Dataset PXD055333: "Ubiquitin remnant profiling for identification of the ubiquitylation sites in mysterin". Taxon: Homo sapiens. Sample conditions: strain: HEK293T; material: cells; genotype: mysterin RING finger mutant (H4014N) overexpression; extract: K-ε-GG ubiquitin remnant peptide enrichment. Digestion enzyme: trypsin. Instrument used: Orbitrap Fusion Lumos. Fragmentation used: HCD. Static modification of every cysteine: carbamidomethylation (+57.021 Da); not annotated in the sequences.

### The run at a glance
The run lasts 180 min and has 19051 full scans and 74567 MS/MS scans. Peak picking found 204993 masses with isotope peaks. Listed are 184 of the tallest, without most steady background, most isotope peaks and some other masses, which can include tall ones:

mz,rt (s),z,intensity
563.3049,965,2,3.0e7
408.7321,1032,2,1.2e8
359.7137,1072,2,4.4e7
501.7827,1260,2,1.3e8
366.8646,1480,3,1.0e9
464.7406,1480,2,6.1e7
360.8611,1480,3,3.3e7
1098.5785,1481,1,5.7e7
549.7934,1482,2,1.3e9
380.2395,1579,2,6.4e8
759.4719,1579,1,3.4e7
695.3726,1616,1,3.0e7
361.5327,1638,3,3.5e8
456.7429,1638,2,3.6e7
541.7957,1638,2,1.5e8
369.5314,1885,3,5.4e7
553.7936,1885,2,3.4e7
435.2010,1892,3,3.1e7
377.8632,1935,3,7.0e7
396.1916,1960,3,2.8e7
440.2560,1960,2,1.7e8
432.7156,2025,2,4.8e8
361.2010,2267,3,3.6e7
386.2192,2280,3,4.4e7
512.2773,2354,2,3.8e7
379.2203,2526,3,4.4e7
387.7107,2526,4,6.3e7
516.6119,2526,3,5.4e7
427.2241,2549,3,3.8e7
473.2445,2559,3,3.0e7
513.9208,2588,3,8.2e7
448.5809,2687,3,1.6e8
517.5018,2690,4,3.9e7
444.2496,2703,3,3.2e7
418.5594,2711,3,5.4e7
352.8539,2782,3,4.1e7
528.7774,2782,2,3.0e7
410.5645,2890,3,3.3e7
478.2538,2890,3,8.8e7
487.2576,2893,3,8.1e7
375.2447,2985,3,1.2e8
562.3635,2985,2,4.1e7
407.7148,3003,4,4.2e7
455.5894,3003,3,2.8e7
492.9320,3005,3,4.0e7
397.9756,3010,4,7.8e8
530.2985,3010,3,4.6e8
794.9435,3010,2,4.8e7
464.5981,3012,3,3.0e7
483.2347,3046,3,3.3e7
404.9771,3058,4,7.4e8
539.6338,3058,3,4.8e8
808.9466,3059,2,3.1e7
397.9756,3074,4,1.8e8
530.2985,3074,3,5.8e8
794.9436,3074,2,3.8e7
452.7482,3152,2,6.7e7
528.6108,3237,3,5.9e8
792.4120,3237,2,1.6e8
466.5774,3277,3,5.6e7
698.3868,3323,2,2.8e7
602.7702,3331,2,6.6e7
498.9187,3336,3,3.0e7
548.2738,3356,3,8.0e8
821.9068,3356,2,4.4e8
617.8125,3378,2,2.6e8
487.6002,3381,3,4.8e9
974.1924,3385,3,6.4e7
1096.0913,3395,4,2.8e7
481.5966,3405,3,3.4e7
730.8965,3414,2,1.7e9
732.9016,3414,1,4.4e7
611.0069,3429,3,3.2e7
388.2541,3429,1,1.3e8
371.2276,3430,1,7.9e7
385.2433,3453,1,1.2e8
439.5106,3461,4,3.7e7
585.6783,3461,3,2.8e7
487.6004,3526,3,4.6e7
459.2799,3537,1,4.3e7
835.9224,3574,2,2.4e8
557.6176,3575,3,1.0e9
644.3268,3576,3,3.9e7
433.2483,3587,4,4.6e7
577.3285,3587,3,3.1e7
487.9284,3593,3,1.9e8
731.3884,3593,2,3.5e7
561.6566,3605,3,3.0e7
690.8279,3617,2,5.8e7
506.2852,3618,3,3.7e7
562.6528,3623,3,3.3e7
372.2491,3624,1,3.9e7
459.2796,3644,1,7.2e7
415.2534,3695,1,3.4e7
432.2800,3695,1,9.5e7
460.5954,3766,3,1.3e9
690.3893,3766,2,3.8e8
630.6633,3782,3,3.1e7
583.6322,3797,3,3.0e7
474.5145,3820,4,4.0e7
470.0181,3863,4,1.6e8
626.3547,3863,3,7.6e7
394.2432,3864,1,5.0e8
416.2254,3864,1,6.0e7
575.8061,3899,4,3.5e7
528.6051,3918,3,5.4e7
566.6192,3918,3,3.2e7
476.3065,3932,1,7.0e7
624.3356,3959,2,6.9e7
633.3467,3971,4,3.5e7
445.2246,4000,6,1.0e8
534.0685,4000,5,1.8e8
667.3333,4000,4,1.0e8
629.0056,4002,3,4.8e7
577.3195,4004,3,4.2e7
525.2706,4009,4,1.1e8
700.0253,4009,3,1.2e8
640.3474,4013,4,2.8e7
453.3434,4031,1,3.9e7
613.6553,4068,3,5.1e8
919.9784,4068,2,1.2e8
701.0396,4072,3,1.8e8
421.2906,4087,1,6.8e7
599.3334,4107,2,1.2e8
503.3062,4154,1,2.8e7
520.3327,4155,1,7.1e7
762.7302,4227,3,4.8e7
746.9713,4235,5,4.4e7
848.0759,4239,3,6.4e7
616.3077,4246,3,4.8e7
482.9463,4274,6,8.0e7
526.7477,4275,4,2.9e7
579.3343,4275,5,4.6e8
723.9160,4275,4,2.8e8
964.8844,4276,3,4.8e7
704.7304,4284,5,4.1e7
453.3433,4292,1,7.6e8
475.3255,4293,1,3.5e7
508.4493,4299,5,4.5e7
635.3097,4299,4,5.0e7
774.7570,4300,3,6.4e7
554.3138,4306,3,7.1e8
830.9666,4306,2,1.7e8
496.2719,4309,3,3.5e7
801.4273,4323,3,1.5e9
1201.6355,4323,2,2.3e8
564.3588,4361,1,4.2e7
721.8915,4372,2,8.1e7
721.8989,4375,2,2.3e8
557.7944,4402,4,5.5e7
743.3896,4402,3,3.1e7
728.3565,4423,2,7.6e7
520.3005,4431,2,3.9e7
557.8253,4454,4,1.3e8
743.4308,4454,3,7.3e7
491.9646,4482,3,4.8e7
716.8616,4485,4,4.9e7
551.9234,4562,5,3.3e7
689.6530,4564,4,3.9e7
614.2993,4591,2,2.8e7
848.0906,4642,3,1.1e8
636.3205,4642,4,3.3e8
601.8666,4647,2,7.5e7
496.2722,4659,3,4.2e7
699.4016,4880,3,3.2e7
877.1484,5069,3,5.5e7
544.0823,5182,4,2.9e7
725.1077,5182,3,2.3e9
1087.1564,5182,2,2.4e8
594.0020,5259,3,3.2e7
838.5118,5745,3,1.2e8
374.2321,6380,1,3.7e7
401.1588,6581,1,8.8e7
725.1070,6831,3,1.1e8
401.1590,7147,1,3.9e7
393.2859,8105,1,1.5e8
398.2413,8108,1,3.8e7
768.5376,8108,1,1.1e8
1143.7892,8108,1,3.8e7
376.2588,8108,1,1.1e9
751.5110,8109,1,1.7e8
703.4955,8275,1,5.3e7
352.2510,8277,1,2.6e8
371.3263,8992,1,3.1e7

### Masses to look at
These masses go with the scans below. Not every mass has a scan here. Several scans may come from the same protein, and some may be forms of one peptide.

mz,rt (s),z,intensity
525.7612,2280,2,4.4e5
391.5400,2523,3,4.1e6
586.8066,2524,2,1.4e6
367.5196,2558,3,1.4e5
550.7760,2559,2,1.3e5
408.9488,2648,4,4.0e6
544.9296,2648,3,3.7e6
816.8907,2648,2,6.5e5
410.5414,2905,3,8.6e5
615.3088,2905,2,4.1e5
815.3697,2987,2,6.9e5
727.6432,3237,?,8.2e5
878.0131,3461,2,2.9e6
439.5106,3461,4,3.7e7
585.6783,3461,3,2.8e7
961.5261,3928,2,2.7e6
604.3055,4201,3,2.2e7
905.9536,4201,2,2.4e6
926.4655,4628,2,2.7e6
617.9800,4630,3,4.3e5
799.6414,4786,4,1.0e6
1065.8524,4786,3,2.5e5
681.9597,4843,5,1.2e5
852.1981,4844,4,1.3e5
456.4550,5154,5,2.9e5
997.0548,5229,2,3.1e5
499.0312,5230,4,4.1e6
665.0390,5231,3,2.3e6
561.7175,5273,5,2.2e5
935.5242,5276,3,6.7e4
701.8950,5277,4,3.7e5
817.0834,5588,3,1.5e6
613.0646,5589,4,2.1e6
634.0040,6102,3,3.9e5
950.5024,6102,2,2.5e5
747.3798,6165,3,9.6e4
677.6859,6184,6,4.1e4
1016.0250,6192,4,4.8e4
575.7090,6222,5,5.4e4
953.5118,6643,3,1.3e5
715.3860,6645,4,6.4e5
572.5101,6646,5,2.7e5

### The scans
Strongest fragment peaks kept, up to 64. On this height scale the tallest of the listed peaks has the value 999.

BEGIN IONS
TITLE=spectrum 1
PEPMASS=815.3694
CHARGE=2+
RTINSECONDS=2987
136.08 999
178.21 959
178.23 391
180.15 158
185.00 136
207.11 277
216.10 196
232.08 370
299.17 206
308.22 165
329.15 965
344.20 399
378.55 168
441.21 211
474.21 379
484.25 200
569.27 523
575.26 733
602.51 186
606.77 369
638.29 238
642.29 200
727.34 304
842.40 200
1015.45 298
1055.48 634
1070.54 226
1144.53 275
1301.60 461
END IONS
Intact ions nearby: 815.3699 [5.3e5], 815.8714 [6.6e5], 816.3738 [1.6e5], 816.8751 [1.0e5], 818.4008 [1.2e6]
Ions assigned:
329.15 y(2)
1055.48 y(9)
232.08 b(2)
474.21 b(3)
575.26 b(4)
1015.45 b(8)
1301.60 b(11)
606.77 b(10)-H2O²⁺
642.29 b(11)-H2O²⁺
216.10 int. QS
344.20 int. K[GG]T
441.21 int. PQSQ
569.27 int. PQSQQ
136.08 imm. Y
Best candidate: ACK[GG]TPQSQQSAYF
Probability correct: 0.75
Protein: E3 ubiquitin-protein ligase RNF213 (RNF213, Q63HN8), if the peptide is right

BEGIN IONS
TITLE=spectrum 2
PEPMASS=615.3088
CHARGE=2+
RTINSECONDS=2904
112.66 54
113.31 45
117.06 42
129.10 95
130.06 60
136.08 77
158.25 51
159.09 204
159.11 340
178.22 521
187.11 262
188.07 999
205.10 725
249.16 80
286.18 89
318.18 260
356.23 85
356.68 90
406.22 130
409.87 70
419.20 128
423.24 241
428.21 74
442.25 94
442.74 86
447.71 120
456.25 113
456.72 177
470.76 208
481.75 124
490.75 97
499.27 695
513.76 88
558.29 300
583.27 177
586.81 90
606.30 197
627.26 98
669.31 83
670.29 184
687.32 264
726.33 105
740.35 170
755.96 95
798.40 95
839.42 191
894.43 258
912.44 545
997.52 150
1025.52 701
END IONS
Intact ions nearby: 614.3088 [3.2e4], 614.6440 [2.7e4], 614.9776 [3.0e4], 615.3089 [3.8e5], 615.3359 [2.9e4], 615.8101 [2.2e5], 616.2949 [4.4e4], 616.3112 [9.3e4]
Ions assigned:
205.10 y(1)
318.18 y(2)
187.11 b(2)
286.18 b(3)
423.24 b(4)
583.27 b(5)
670.29 b(6)
912.44 b(7)
456.72 b(7)²⁺
1025.52 b(8)
894.43 b(7)-H2O
447.71 b(7)-H2O²⁺
159.11 a(2)
997.52 a(8)
606.30 p-H2O²⁺
627.26 int. HCSK[GG]
159.09 imm. W
Best candidate: SVVHCSK[GG]IW
Probability correct: 0.99
Protein: E3 ubiquitin-protein ligase RNF213 (RNF213, Q63HN8)

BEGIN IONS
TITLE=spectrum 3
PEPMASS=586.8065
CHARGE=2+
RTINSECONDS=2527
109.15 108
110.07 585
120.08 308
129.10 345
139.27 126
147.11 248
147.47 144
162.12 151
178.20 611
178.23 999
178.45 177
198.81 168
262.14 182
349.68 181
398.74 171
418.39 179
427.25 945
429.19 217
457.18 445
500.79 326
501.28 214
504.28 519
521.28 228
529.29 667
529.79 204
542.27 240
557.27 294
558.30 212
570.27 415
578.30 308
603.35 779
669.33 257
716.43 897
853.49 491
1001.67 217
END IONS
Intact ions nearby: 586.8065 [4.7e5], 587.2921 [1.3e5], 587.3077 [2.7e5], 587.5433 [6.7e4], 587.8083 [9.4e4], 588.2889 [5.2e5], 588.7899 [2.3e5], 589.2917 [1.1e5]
Ions assigned:
147.11 y(1)
262.14 y(2)
504.28 y(3)
603.35 y(4)
716.43 y(5)
853.49 y(6)
427.25 y(6)²⁺
500.79 y(7)²⁺
529.29 y(8)²⁺
457.18 b(4)
570.27 b(5)
669.33 b(6)
129.10 y(1)-H2O
429.19 a(4)
542.27 a(5)
578.30 p-NH3²⁺
110.07 imm. H
120.08 imm. F
Best candidate: DGFHLVK[GG]DK
Probability correct: 0.99
Protein: E3 ubiquitin-protein ligase RNF213 (RNF213, Q63HN8)

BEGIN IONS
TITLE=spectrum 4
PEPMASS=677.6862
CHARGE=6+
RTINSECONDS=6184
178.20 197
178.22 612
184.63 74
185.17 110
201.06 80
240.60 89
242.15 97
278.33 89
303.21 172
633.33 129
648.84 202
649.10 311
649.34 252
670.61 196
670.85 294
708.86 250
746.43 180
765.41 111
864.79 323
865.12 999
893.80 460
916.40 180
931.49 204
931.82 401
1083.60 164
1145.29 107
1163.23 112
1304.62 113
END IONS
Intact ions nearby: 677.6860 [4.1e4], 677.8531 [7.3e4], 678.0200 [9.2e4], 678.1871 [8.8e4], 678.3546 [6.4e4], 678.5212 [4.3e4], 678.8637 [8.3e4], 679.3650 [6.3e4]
Ions assigned:
303.21 y(2)
633.33 y(5)
708.86 y(12)²⁺
765.41 y(13)²⁺
864.79 y(22)³⁺
893.80 y(23)³⁺
931.49 y(24)³⁺
931.82 y(24)³⁺ iso1
Best candidate: NNWEK[GG]EIAAVISPELEHLDKTLPTMNNLISQDKR
Probability correct: 0.45
Not ruled out: NNWEKEIAAVISPELEHLDK[GG]TLPTMNNLISQDKR 0.15
Protein: E3 ubiquitin-protein ligase RNF213 (RNF213, Q63HN8), if the peptide is right

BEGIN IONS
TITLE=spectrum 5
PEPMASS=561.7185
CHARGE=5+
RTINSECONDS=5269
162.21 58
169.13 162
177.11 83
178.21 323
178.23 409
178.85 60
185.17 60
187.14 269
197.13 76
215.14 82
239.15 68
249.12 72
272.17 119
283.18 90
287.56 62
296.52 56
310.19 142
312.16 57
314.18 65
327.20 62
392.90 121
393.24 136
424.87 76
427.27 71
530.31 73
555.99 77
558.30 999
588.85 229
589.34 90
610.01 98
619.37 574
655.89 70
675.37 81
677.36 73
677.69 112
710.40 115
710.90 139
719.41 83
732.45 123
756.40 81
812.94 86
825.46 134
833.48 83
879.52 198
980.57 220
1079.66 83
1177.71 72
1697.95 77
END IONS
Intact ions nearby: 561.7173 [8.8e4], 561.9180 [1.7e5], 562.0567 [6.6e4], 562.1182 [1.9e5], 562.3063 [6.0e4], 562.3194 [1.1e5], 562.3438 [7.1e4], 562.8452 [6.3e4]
Ions assigned:
272.17 y(2)
619.37 y(5)
310.19 y(5)²⁺
732.45 y(6)
879.52 y(7)
980.57 y(8)
588.85 y(10)²⁺
392.90 y(10)³⁺
756.40 y(13)²⁺
812.94 y(14)²⁺
558.30 b(5)
825.46 b(8)
530.31 a(5)
314.18 int. AK[GG]
427.27 int. AK[GG]I
393.24 y(10)³⁺ iso1
Best candidate: RISSNPVAK[GG]IIYGDPVTFLPHLPR
Probability correct: 0.90
Protein: E3 ubiquitin-protein ligase RNF213 (RNF213, Q63HN8)

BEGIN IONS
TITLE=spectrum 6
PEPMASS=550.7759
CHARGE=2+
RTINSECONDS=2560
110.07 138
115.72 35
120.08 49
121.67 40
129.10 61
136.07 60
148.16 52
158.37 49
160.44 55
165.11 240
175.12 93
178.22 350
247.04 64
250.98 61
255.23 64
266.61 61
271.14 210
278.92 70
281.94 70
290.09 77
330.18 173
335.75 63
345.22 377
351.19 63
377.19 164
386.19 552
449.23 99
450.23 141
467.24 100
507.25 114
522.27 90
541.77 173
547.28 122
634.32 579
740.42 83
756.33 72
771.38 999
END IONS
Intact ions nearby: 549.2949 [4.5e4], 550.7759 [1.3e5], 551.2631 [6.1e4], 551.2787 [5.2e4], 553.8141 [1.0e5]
Ions assigned:
175.12 y(1)
345.22 y(3)
547.28 y(5)
634.32 y(6)
771.38 y(7)
386.19 y(7)²⁺
507.25 y(8)²⁺
330.18 b(2)
467.24 b(3)
756.33 b(6)
377.19 y(7)-H2O²⁺
449.23 b(3)-H2O
541.77 p-H2O²⁺
110.07 imm. H
Best candidate: SK[GG]HSSDGLR
Probability correct: 0.99
Protein: E3 ubiquitin-protein ligase RNF213 (RNF213, Q63HN8)

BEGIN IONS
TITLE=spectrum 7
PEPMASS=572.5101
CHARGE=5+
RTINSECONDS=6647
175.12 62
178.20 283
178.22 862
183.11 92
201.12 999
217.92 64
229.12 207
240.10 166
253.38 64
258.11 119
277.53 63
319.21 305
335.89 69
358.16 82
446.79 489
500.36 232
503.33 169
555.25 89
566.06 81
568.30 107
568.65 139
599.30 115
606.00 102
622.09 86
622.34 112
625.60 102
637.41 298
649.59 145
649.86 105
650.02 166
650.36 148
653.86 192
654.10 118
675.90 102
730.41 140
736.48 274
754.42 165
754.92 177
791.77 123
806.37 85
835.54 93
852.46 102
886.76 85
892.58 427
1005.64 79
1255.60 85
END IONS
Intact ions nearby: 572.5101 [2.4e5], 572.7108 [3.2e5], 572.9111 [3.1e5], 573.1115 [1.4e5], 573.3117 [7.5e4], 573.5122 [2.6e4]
Ions assigned:
175.12 y(1)
500.36 y(4)
637.41 y(5)
319.21 y(5)²⁺
736.48 y(6)
835.54 y(7)
892.58 y(8)
446.79 y(8)²⁺
1005.64 y(9)
503.33 y(9)²⁺
335.89 y(9)³⁺
675.90 y(12)²⁺
754.92 y(14)²⁺
568.30 y(16)³⁺
606.00 y(17)³⁺
730.41 y(19)³⁺
791.77 y(21)³⁺
229.12 b(2)
358.16 b(3)
599.30 b(5)
201.12 a(2)
240.10 int. EQ-H2O
258.11 int. EQ
Best candidate: DLEQLAK[GG]MLGHSADETIGVVHLVLR
Probability correct: 0.99
Protein: E3 ubiquitin-protein ligase RNF213 (RNF213, Q63HN8)

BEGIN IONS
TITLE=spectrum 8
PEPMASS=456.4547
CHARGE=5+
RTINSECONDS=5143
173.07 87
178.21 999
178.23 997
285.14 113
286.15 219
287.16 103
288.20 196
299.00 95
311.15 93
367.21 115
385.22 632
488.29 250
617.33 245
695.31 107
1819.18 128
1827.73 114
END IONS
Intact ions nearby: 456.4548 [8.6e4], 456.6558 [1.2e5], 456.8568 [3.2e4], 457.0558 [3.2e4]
Ions assigned:
288.20 y(2)
488.29 y(4)
617.33 y(5)
287.16 y(6)³⁺
286.15 b(2)
385.22 b(3)
367.21 b(3)-H2O
Best candidate: ERVPILWHFLQK[GG]EAELR
Probability correct: 0.90
Protein: E3 ubiquitin-protein ligase RNF213 (RNF213, Q63HN8)

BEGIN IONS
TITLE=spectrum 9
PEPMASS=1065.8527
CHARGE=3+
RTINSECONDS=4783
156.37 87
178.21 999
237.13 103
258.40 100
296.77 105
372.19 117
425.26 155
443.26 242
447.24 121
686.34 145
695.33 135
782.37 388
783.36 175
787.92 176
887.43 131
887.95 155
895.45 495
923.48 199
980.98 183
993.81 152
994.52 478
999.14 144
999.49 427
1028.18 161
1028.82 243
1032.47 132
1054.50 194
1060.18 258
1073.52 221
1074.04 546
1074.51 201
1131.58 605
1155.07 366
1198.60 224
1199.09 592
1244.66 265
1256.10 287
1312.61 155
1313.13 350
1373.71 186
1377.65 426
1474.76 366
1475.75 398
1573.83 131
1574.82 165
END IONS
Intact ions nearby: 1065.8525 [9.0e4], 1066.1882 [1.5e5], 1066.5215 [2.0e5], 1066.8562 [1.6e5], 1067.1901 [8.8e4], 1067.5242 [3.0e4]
Ions assigned:
695.33 y(5)
782.37 y(6)
895.45 y(7)
994.52 y(8)
1131.58 y(9)
1244.66 y(10)
1373.71 y(11)
1474.76 y(12)
1573.83 y(13)
1073.52 y(19)²⁺
1155.07 y(20)²⁺
1198.60 y(21)²⁺
1312.61 y(23)²⁺
443.26 b(3)
686.34 b(5)
887.43 b(7)
425.26 b(3)-H2O
783.36 b(6)-NH3
1032.47 b(8)-H2O
1199.09 b(21)-NH3²⁺
1060.18 p-NH3³⁺
372.19 int. K[GG]E
Best candidate: LSK[GG]ENNSYSVDAAEVTELHVISYEVER
Probability correct: 0.99
Protein: E3 ubiquitin-protein ligase RNF213 (RNF213, Q63HN8)

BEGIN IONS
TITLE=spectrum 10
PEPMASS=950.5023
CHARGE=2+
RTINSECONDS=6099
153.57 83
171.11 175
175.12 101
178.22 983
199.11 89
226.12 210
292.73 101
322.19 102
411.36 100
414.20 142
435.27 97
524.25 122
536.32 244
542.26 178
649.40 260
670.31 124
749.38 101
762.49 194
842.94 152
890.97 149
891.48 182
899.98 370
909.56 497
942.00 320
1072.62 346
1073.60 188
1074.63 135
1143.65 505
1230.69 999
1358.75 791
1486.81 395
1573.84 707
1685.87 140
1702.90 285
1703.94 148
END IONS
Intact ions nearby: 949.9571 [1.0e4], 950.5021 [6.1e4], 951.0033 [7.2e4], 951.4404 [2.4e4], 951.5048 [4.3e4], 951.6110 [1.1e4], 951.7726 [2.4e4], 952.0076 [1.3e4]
Ions assigned:
175.12 y(1)
322.19 y(2)
435.27 y(3)
536.32 y(4)
649.40 y(5)
762.49 y(6)
909.56 y(7)
1072.62 y(8)
1143.65 y(9)
1230.69 y(10)
1358.75 y(11)
1486.81 y(12)
1573.84 y(13)
899.98 y(15)²⁺
199.11 b(2)
414.20 b(4)
542.26 b(5)
670.31 b(6)
842.94 y(14)-NH3²⁺
890.97 y(15)-H2O²⁺
524.25 b(5)-H2O
171.11 a(2)
226.12 int. PQ
891.48 y(15)-H2O²⁺ iso1
Best candidate: TPQSQQSAYFLLTLFR
Probability correct: 0.99
Protein: E3 ubiquitin-protein ligase RNF213 (RNF213, Q63HN8)

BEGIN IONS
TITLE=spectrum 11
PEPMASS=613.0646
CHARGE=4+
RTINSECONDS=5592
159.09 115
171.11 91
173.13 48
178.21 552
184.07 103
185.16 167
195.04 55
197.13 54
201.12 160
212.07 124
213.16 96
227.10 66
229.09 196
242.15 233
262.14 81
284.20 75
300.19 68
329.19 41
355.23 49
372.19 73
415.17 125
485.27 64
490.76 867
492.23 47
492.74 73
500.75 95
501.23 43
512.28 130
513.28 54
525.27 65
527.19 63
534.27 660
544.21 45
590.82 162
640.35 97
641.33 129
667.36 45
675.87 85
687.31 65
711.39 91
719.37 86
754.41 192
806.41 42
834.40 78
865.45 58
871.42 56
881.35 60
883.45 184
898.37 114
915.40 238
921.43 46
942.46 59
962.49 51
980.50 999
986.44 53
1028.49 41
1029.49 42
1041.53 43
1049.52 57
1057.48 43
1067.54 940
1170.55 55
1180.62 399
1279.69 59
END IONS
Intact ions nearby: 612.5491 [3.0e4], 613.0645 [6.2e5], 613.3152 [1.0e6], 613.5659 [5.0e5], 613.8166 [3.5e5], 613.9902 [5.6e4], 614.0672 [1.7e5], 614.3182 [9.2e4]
Ions assigned:
262.14 y(2)
512.28 y(4)
641.33 y(5)
754.41 y(6)
883.45 y(7)
980.50 y(8)
490.76 y(8)²⁺
1067.54 y(9)
534.27 y(9)²⁺
1180.62 y(10)
590.82 y(10)²⁺
1279.69 y(11)
640.35 y(11)²⁺
675.87 y(12)²⁺
711.39 y(13)²⁺
229.09 b(2)
415.17 b(3)
544.21 b(4)
915.40 b(6)
1028.49 b(7)
1170.55 b(9)
865.45 y(7)-H2O
962.49 y(8)-H2O
1049.52 y(9)-H2O
525.27 y(9)-H2O²⁺
667.36 y(12)-NH3²⁺
212.07 b(2)-NH3
527.19 b(4)-NH3
898.37 b(6)-NH3
1029.49 b(17)-NH3²⁺
171.11 int. AV
173.13 int. IS-CO
185.16 int. VI-CO
201.12 int. IS
213.16 int. VI
227.10 int. PE
242.15 int. AAV
284.20 int. AVI
300.19 int. VIS
355.23 int. IAAV
372.19 int. EK[GG]
485.27 int. K[GG]EI
501.23 int. EK[GG]E
687.31 int. WEK[GG]E
719.37 int. PELEHL
159.09 imm. W
Best candidate: NNWEK[GG]EIAAVISPELEHLDK
Probability correct: 0.99
Protein: E3 ubiquitin-protein ligase RNF213 (RNF213, Q63HN8)

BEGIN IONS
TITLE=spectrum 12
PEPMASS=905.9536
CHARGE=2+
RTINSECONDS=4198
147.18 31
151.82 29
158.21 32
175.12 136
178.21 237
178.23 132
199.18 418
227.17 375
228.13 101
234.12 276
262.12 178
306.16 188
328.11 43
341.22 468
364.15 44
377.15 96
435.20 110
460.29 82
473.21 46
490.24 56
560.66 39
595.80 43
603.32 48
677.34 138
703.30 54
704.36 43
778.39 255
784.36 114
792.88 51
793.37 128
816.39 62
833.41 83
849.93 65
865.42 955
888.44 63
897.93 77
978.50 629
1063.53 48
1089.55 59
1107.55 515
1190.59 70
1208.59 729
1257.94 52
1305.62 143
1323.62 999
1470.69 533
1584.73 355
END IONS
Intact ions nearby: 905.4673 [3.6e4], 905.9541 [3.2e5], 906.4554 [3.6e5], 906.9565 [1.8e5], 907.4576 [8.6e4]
Ions assigned:
175.12 y(1)
306.16 y(2)
435.20 y(3)
677.34 y(4)
778.39 y(5)
865.42 y(6)
978.50 y(7)
1107.55 y(8)
1208.59 y(9)
1323.62 y(10)
1470.69 y(11)
1584.73 y(12)
792.88 y(12)²⁺
227.17 b(2)
341.22 b(3)
603.32 b(5)
704.36 b(6)
833.41 b(7)
1190.59 y(9)-H2O
595.80 y(9)-H2O²⁺
1305.62 y(10)-H2O
784.36 y(12)-NH3²⁺
199.18 a(2)
228.13 int. LN
234.12 int. NF-CO
262.12 int. NF
364.15 int. FDT
377.15 int. NFD
Best candidate: LLNFDTELSTK[GG]EMR
Probability correct: 0.99
Protein: E3 ubiquitin-protein ligase RNF213 (RNF213, Q63HN8)

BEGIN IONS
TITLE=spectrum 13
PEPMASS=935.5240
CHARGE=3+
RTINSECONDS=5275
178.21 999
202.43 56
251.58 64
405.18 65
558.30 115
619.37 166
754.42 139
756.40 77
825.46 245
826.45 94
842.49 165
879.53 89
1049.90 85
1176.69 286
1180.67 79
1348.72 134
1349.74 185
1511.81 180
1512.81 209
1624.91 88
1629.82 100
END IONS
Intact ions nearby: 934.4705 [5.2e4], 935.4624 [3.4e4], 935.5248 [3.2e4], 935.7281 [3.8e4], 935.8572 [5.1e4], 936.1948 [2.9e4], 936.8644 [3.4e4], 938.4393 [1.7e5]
The same neutral mass as scan 5, in a different charge state and at about the same time. Shared peaks include scan 5's b(5), b(8), y(5), y(7) and y(13)²⁺.
Ions assigned:
619.37 y(5)
879.53 y(7)
1176.69 y(10)
1348.72 y(12)
1511.81 y(13)
756.40 y(13)²⁺
1624.91 y(14)
558.30 b(5)
754.42 b(7)
825.46 b(8)
1180.67 b(10)
1512.81 y(13) iso1
Best candidate: RISSNPVAK[GG]IIYGDPVTFLPHLPR
Probability correct: 0.90
Protein: E3 ubiquitin-protein ligase RNF213 (RNF213, Q63HN8)

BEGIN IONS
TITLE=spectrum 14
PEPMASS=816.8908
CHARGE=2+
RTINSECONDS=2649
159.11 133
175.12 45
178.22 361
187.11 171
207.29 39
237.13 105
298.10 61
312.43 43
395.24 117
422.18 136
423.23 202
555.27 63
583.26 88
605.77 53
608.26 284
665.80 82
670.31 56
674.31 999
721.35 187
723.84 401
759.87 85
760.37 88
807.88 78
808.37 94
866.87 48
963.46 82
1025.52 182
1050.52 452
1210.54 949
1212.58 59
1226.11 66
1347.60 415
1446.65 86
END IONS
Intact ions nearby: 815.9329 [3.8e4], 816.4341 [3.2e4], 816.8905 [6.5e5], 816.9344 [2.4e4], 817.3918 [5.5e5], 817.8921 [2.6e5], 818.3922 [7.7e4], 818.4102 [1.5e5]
Compared with scan 2, this peptide measures about 403.16 Da heavier. Recurring here: that scan's b(2), b(4), b(5), b(6) and b(8). Moved by the same mass: scan 2's y(1) to 608.26 (y(4) here), y(2) to 721.35 (y(5) here).
Ions assigned:
175.12 y(1)
422.18 y(3)
608.26 y(4)
721.35 y(5)
963.46 y(6)
1050.52 y(7)
1210.54 y(8)
605.77 y(8)²⁺
1347.60 y(9)
674.31 y(9)²⁺
1446.65 y(10)
723.84 y(10)²⁺
187.11 b(2)
423.23 b(4)
583.26 b(5)
670.31 b(6)
1025.52 b(8)
159.11 a(2)
395.24 a(4)
555.27 a(5)
807.88 p-H2O²⁺
808.37 p-NH3²⁺
237.13 int. VH
298.10 int. HC
Best candidate: SVVHCSK[GG]IWSCR
Probability correct: 0.99
Protein: E3 ubiquitin-protein ligase RNF213 (RNF213, Q63HN8)

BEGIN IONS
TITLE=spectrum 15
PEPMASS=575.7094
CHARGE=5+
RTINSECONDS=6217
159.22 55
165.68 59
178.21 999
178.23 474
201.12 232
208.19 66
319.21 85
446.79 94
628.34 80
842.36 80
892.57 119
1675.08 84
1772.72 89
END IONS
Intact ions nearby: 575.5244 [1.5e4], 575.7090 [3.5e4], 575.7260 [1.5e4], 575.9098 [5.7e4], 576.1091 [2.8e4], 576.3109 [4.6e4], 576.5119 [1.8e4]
Compared with scan 7, this peptide measures about 16.00 Da heavier. Recurring here: scan 7's y(5)²⁺, y(8) and y(8)²⁺.
Ions assigned:
319.21 y(5)²⁺
892.57 y(8)
446.79 y(8)²⁺
201.12 a(2)
Best candidate: DLEQLAK[GG]M[Oxidation]LGHSADETIGVVHLVLR
Probability correct: 0.60
Protein: E3 ubiquitin-protein ligase RNF213 (RNF213, Q63HN8), if the peptide is right

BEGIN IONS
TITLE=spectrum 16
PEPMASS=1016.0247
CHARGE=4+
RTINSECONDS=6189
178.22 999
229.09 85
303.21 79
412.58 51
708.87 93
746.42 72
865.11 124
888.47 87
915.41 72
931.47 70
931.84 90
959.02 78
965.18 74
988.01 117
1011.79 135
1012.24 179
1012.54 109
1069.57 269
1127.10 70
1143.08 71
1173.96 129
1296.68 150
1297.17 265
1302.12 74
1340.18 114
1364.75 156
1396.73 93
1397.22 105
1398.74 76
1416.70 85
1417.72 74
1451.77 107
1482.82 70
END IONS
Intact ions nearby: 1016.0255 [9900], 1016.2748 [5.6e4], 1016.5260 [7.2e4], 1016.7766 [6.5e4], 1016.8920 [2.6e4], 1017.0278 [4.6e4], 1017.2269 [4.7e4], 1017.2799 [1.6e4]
Compared with scan 11, this peptide measures about 1611.84 Da heavier. The peaks in common include scan 11's b(2) and b(6). Moved by the same mass, divided by the ion's charge: scan 11's y(8)²⁺ to 1296.68 (y(22)²⁺ here), y(9)²⁺ to 1340.18 (y(23)²⁺ here), y(10)²⁺ to 1396.73 (y(24)²⁺ here).
Ions assigned:
303.21 y(2)
746.42 y(6)
708.87 y(12)²⁺
1127.10 y(19)²⁺
1296.68 y(22)²⁺
1340.18 y(23)²⁺
1396.73 y(24)²⁺
229.09 b(2)
915.41 b(6)
1069.57 y(9)-H2O
1398.74 y(12)-H2O
1143.08 b(19)-H2O²⁺
1297.17 y(22)²⁺ iso1
Best candidate: NNWEK[GG]EIAAVISPELEHLDKTLPTMNNLISQDKR
Probability correct: 0.90
Protein: E3 ubiquitin-protein ligase RNF213 (RNF213, Q63HN8)

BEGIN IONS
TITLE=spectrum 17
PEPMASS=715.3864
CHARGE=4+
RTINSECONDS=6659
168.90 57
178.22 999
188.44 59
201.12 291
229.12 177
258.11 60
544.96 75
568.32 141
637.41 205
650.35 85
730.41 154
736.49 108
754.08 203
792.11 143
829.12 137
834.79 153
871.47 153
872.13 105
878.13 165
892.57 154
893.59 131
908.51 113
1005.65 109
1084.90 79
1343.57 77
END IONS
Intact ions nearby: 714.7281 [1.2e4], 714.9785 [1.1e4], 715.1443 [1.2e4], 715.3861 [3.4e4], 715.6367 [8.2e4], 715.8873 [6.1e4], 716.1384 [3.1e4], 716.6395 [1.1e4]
The same neutral mass as scan 7, at another charge and at about the same time. Shared peaks include scan 7's b(2), y(5), y(6), y(8), y(9), y(16)³⁺ and y(19)³⁺.
Ions assigned:
637.41 y(5)
736.49 y(6)
892.57 y(8)
1005.65 y(9)
568.32 y(16)³⁺
908.51 y(17)²⁺
730.41 y(19)³⁺
754.08 y(20)³⁺
229.12 b(2)
201.12 a(2)
258.11 int. EQ
Best candidate: DLEQLAK[GG]MLGHSADETIGVVHLVLR
Probability correct: 0.90
Protein: E3 ubiquitin-protein ligase RNF213 (RNF213, Q63HN8)

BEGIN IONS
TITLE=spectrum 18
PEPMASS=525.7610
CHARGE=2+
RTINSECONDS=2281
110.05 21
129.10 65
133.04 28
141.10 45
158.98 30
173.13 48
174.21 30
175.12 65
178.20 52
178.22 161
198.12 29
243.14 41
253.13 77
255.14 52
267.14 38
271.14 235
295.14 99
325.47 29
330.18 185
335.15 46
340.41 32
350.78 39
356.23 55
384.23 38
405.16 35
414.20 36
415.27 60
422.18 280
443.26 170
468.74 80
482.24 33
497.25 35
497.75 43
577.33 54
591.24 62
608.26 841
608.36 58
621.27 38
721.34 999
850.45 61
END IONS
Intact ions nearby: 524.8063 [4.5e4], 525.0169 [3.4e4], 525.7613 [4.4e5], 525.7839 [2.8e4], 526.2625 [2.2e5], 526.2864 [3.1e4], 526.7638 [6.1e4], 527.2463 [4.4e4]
Relative to scan 14, the neutral mass is about 582.26 Da lighter. The peaks in common include that scan's y(1), y(3), y(4) and y(5). Moved by the same mass: that scan's b(8) to 443.26 (b(3) here).
Ions assigned:
175.12 y(1)
335.15 y(2)
422.18 y(3)
608.26 y(4)
721.34 y(5)
482.24 y(6)²⁺
330.18 b(2)
443.26 b(3)
405.16 y(3)-NH3
415.27 a(3)
356.23 int. K[GG]I
133.04 imm. C(cam)
Best candidate: SK[GG]IWSCR
Probability correct: 0.99
Protein: E3 ubiquitin-protein ligase RNF213 (RNF213, Q63HN8)

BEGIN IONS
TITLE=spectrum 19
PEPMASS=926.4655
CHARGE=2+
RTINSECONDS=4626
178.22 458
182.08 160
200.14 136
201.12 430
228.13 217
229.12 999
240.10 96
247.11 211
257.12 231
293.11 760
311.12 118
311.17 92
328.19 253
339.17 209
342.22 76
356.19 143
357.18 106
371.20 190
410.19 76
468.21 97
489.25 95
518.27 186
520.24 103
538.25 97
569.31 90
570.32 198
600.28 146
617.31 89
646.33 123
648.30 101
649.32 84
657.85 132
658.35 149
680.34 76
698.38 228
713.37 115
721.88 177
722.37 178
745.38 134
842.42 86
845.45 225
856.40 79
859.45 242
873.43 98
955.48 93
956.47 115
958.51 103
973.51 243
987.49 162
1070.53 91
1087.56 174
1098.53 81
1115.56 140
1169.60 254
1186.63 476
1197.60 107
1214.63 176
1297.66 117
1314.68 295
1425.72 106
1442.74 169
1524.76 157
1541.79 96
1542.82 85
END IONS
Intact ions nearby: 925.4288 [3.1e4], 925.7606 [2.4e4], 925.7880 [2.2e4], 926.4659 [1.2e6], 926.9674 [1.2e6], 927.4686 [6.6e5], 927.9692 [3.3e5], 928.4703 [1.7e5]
Ions assigned:
182.08 y(1)
311.12 y(2)
410.19 y(3)
538.25 y(4)
1524.76 y(11)
229.12 b(2)
328.19 b(3)
570.32 b(4)
698.38 b(5)
845.45 b(6)
973.51 b(7)
1087.56 b(8)
1186.63 b(9)
1314.68 b(10)
657.85 b(10)²⁺
1442.74 b(11)
721.88 b(11)²⁺
1541.79 b(12)
293.11 y(2)-H2O
520.24 y(4)-H2O
648.30 y(5)-H2O
955.48 b(7)-H2O
956.47 b(7)-NH3
1070.53 b(8)-NH3
1169.60 b(9)-NH3
1297.66 b(10)-NH3
649.32 b(10)-NH3²⁺
1425.72 b(11)-NH3
713.37 b(11)-NH3²⁺
201.12 a(2)
200.14 int. VQ-CO
228.13 int. VQ
257.12 int. QQ
339.17 int. QVE-H2O
342.22 int. VK[GG]
356.19 int. VQQ
357.18 int. QVE
371.20 int. K[GG]Q
489.25 int. FQNV
518.27 int. K[GG]QF
646.33 int. K[GG]QFQ
722.37 b(11)²⁺ iso1
Best candidate: DLVK[GG]QFQNVQQVEY
Probability correct: 0.99
Protein: E3 ubiquitin-protein ligase RNF213 (RNF213, Q63HN8)

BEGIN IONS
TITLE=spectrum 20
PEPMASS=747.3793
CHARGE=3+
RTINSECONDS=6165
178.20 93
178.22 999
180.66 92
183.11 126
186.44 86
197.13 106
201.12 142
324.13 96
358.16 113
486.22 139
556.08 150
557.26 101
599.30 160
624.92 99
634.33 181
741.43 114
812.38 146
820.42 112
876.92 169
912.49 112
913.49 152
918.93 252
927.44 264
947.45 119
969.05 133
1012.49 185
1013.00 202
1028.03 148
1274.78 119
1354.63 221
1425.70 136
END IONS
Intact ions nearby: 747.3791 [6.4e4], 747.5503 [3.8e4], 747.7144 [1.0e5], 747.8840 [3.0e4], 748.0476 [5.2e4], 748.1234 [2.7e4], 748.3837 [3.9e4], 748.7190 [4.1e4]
Ions assigned:
358.16 b(3)
486.22 b(4)
599.30 b(5)
912.49 b(7)
812.38 b(14)²⁺
876.92 b(15)²⁺
927.44 b(16)²⁺
1012.49 b(18)²⁺
918.93 b(16)-NH3²⁺
201.12 a(2)
Best candidate: DLEQLAK[GG]MLGHSADETIGVV
Probability correct: 0.90
Protein: E3 ubiquitin-protein ligase RNF213 (RNF213, Q63HN8)

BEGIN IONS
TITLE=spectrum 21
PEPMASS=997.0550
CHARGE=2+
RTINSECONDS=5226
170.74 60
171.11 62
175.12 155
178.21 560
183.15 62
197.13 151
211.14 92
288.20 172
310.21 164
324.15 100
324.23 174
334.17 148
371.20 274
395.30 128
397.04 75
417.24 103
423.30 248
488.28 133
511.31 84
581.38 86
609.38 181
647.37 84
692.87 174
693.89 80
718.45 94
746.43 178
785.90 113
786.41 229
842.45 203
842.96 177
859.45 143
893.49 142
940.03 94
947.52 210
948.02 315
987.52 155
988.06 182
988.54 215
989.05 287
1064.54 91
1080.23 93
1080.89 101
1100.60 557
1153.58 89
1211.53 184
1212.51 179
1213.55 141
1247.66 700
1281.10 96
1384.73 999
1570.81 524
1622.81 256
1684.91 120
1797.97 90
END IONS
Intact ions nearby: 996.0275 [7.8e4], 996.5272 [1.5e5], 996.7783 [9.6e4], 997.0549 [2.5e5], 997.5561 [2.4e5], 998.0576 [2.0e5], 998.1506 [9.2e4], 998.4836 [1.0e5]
Ions assigned:
175.12 y(1)
288.20 y(2)
417.24 y(3)
488.28 y(4)
859.45 y(6)
987.52 y(7)
1100.60 y(8)
1247.66 y(9)
1384.73 y(10)
692.87 y(10)²⁺
1570.81 y(11)
785.90 y(11)²⁺
842.45 y(12)²⁺
947.52 y(14)²⁺
197.13 b(2)
310.21 b(3)
423.30 b(4)
609.38 b(5)
746.43 b(6)
893.49 b(7)
395.30 a(4)
581.38 a(5)
988.06 p-H2O²⁺
988.54 p-NH3²⁺
183.15 int. PI-CO
211.14 int. PI
324.15 int. WH
324.23 int. PIL
371.20 int. QK[GG]
647.37 int. PILWH
948.02 y(14)²⁺ iso1
989.05 p-NH3²⁺ iso1
Best candidate: VPILWHFLQK[GG]EAELR
Probability correct: 0.99
Protein: E3 ubiquitin-protein ligase RNF213 (RNF213, Q63HN8)

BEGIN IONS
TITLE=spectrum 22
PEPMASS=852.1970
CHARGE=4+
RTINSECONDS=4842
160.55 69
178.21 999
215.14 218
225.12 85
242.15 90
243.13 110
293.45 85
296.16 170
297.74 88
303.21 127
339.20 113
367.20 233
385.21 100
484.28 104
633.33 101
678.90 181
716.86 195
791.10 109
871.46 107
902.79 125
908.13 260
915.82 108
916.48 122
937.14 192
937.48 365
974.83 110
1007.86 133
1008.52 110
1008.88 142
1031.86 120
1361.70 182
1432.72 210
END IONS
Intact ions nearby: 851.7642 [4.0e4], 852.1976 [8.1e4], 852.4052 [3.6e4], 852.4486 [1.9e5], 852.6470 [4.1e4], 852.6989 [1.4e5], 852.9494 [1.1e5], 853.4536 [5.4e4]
Ions assigned:
303.21 y(2)
633.33 y(5)
1432.72 y(12)
716.86 y(12)²⁺
1361.70 y(22)²⁺
908.13 y(22)³⁺
937.14 y(23)³⁺
974.83 y(24)³⁺
1007.86 y(25)³⁺
243.13 b(2)
385.21 b(4)
484.28 b(5)
225.12 b(2)-H2O
296.16 b(3)-H2O
367.20 b(4)-H2O
871.46 b(15)-H2O²⁺
215.14 a(2)
242.15 int. AAV
937.48 y(23)³⁺ iso1
Best candidate: EIAAVISPELEHLDK[GG]TLPTM[Oxidation]NNLISQDKR
Probability correct: 0.90
Protein: E3 ubiquitin-protein ligase RNF213 (RNF213, Q63HN8)

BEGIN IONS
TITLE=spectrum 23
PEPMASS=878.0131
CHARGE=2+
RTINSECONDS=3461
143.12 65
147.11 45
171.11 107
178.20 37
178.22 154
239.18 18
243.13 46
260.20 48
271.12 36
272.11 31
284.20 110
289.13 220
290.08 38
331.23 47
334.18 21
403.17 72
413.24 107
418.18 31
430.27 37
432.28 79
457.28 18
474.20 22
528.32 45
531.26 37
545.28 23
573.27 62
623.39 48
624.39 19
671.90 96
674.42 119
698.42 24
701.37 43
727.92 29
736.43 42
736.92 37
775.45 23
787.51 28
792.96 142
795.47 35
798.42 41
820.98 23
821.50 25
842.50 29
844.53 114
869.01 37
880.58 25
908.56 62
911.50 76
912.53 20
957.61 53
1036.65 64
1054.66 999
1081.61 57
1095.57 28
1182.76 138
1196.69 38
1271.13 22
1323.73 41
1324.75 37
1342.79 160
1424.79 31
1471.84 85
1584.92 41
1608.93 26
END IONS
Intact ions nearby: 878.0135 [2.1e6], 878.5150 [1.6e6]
Ions assigned:
147.11 y(1)
260.20 y(2)
331.23 y(3)
432.28 y(4)
674.42 y(5)
787.51 y(6)
844.53 y(7)
957.61 y(8)
1054.66 y(9)
1182.76 y(10)
1342.79 y(11)
671.90 y(11)²⁺
1471.84 y(12)
1584.92 y(13)
792.96 y(13)²⁺
842.50 y(14)²⁺
171.11 b(2)
284.20 b(3)
413.24 b(4)
573.27 b(5)
701.37 b(6)
798.42 b(7)
911.50 b(8)
1081.61 b(10)
1424.79 b(12)
1608.93 b(14)
1036.65 y(9)-H2O
727.92 y(12)-NH3²⁺
143.12 a(2)
869.01 p-H2O²⁺
243.13 int. LE
289.13 int. CK
290.08 int. EC
403.17 int. LEC
418.18 int. ECK
531.26 int. LECK
623.39 int. PLGIK[GG]
Best candidate: AVLECKPLGIK[GG]TALK
Probability correct: 0.99
Protein: E3 ubiquitin-protein ligase RNF213 (RNF213, Q63HN8)

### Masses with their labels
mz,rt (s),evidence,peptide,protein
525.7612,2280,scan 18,SK[GG]IWSCR,RNF213
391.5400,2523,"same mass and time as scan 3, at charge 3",DGFHLVK[GG]DK,RNF213
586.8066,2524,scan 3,DGFHLVK[GG]DK,RNF213
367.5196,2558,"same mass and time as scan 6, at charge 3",SK[GG]HSSDGLR,RNF213
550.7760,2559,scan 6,SK[GG]HSSDGLR,RNF213
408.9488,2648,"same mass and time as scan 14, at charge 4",SVVHCSK[GG]IWSCR,RNF213
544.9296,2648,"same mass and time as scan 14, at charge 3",SVVHCSK[GG]IWSCR,RNF213
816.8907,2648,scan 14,SVVHCSK[GG]IWSCR,RNF213
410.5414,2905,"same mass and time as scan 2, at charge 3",SVVHCSK[GG]IW,RNF213
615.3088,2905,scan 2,SVVHCSK[GG]IW,RNF213
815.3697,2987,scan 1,ACK[GG]TPQSQQSAYF (uncertain),"RNF213, if the peptide is right"
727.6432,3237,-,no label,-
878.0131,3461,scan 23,AVLECKPLGIK[GG]TALK,RNF213
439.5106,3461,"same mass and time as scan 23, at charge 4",AVLECKPLGIK[GG]TALK,RNF213
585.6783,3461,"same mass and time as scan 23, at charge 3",AVLECKPLGIK[GG]TALK,RNF213
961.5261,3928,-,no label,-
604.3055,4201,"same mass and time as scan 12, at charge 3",LLNFDTELSTK[GG]EMR,RNF213
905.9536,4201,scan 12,LLNFDTELSTK[GG]EMR,RNF213
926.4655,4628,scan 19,DLVK[GG]QFQNVQQVEY,RNF213
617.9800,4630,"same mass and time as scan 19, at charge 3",DLVK[GG]QFQNVQQVEY,RNF213
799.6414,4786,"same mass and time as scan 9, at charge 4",LSK[GG]ENNSYSVDAAEVTELHVISYEVER,RNF213
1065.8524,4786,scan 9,LSK[GG]ENNSYSVDAAEVTELHVISYEVER,RNF213
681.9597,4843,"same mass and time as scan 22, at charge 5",EIAAVISPELEHLDK[GG]TLPTM[Oxidation]NNLISQDKR,RNF213
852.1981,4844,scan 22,EIAAVISPELEHLDK[GG]TLPTM[Oxidation]NNLISQDKR,RNF213
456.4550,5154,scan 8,ERVPILWHFLQK[GG]EAELR,RNF213
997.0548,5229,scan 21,VPILWHFLQK[GG]EAELR,RNF213
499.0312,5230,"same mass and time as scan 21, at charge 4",VPILWHFLQK[GG]EAELR,RNF213
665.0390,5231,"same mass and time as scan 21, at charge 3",VPILWHFLQK[GG]EAELR,RNF213
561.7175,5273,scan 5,RISSNPVAK[GG]IIYGDPVTFLPHLPR,RNF213
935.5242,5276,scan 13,RISSNPVAK[GG]IIYGDPVTFLPHLPR,RNF213
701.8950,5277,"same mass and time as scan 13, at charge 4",RISSNPVAK[GG]IIYGDPVTFLPHLPR,RNF213
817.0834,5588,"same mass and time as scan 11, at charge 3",NNWEK[GG]EIAAVISPELEHLDK,RNF213
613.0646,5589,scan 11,NNWEK[GG]EIAAVISPELEHLDK,RNF213
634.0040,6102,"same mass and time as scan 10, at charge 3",TPQSQQSAYFLLTLFR,RNF213
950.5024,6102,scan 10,TPQSQQSAYFLLTLFR,RNF213
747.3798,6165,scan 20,DLEQLAK[GG]MLGHSADETIGVV,RNF213
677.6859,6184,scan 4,NNWEK[GG]EIAAVISPELEHLDKTLPTMNNLISQDKR (only a guess),"RNF213, if the peptide is right"
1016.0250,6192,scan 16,NNWEK[GG]EIAAVISPELEHLDKTLPTMNNLISQDKR,RNF213
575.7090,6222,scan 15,DLEQLAK[GG]M[Oxidation]LGHSADETIGVVHLVLR (uncertain),"RNF213, if the peptide is right"
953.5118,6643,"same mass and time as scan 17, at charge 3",DLEQLAK[GG]MLGHSADETIGVVHLVLR,RNF213
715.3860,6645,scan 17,DLEQLAK[GG]MLGHSADETIGVVHLVLR,RNF213
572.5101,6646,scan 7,DLEQLAK[GG]MLGHSADETIGVVHLVLR,RNF213

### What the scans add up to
- Scans 2, 3, 5, 6, 7, 8, 9, 10, 11, 12, 13, 14, 16, 17, 18, 19, 20, 21, 22 and 23: 18 peptides of E3 ubiquitin-protein ligase RNF213 (RNF213, Q63HN8). These scans cover residues 4344-4358, 4362-4377, 4541-4549, 4623-4647, 4661-4731, 4733-4744, 4763-4779, 4793-4806, 4814-4822 and 4901-4927 of its 5207 residues. Scans 1, 4 and 15 may belong here too.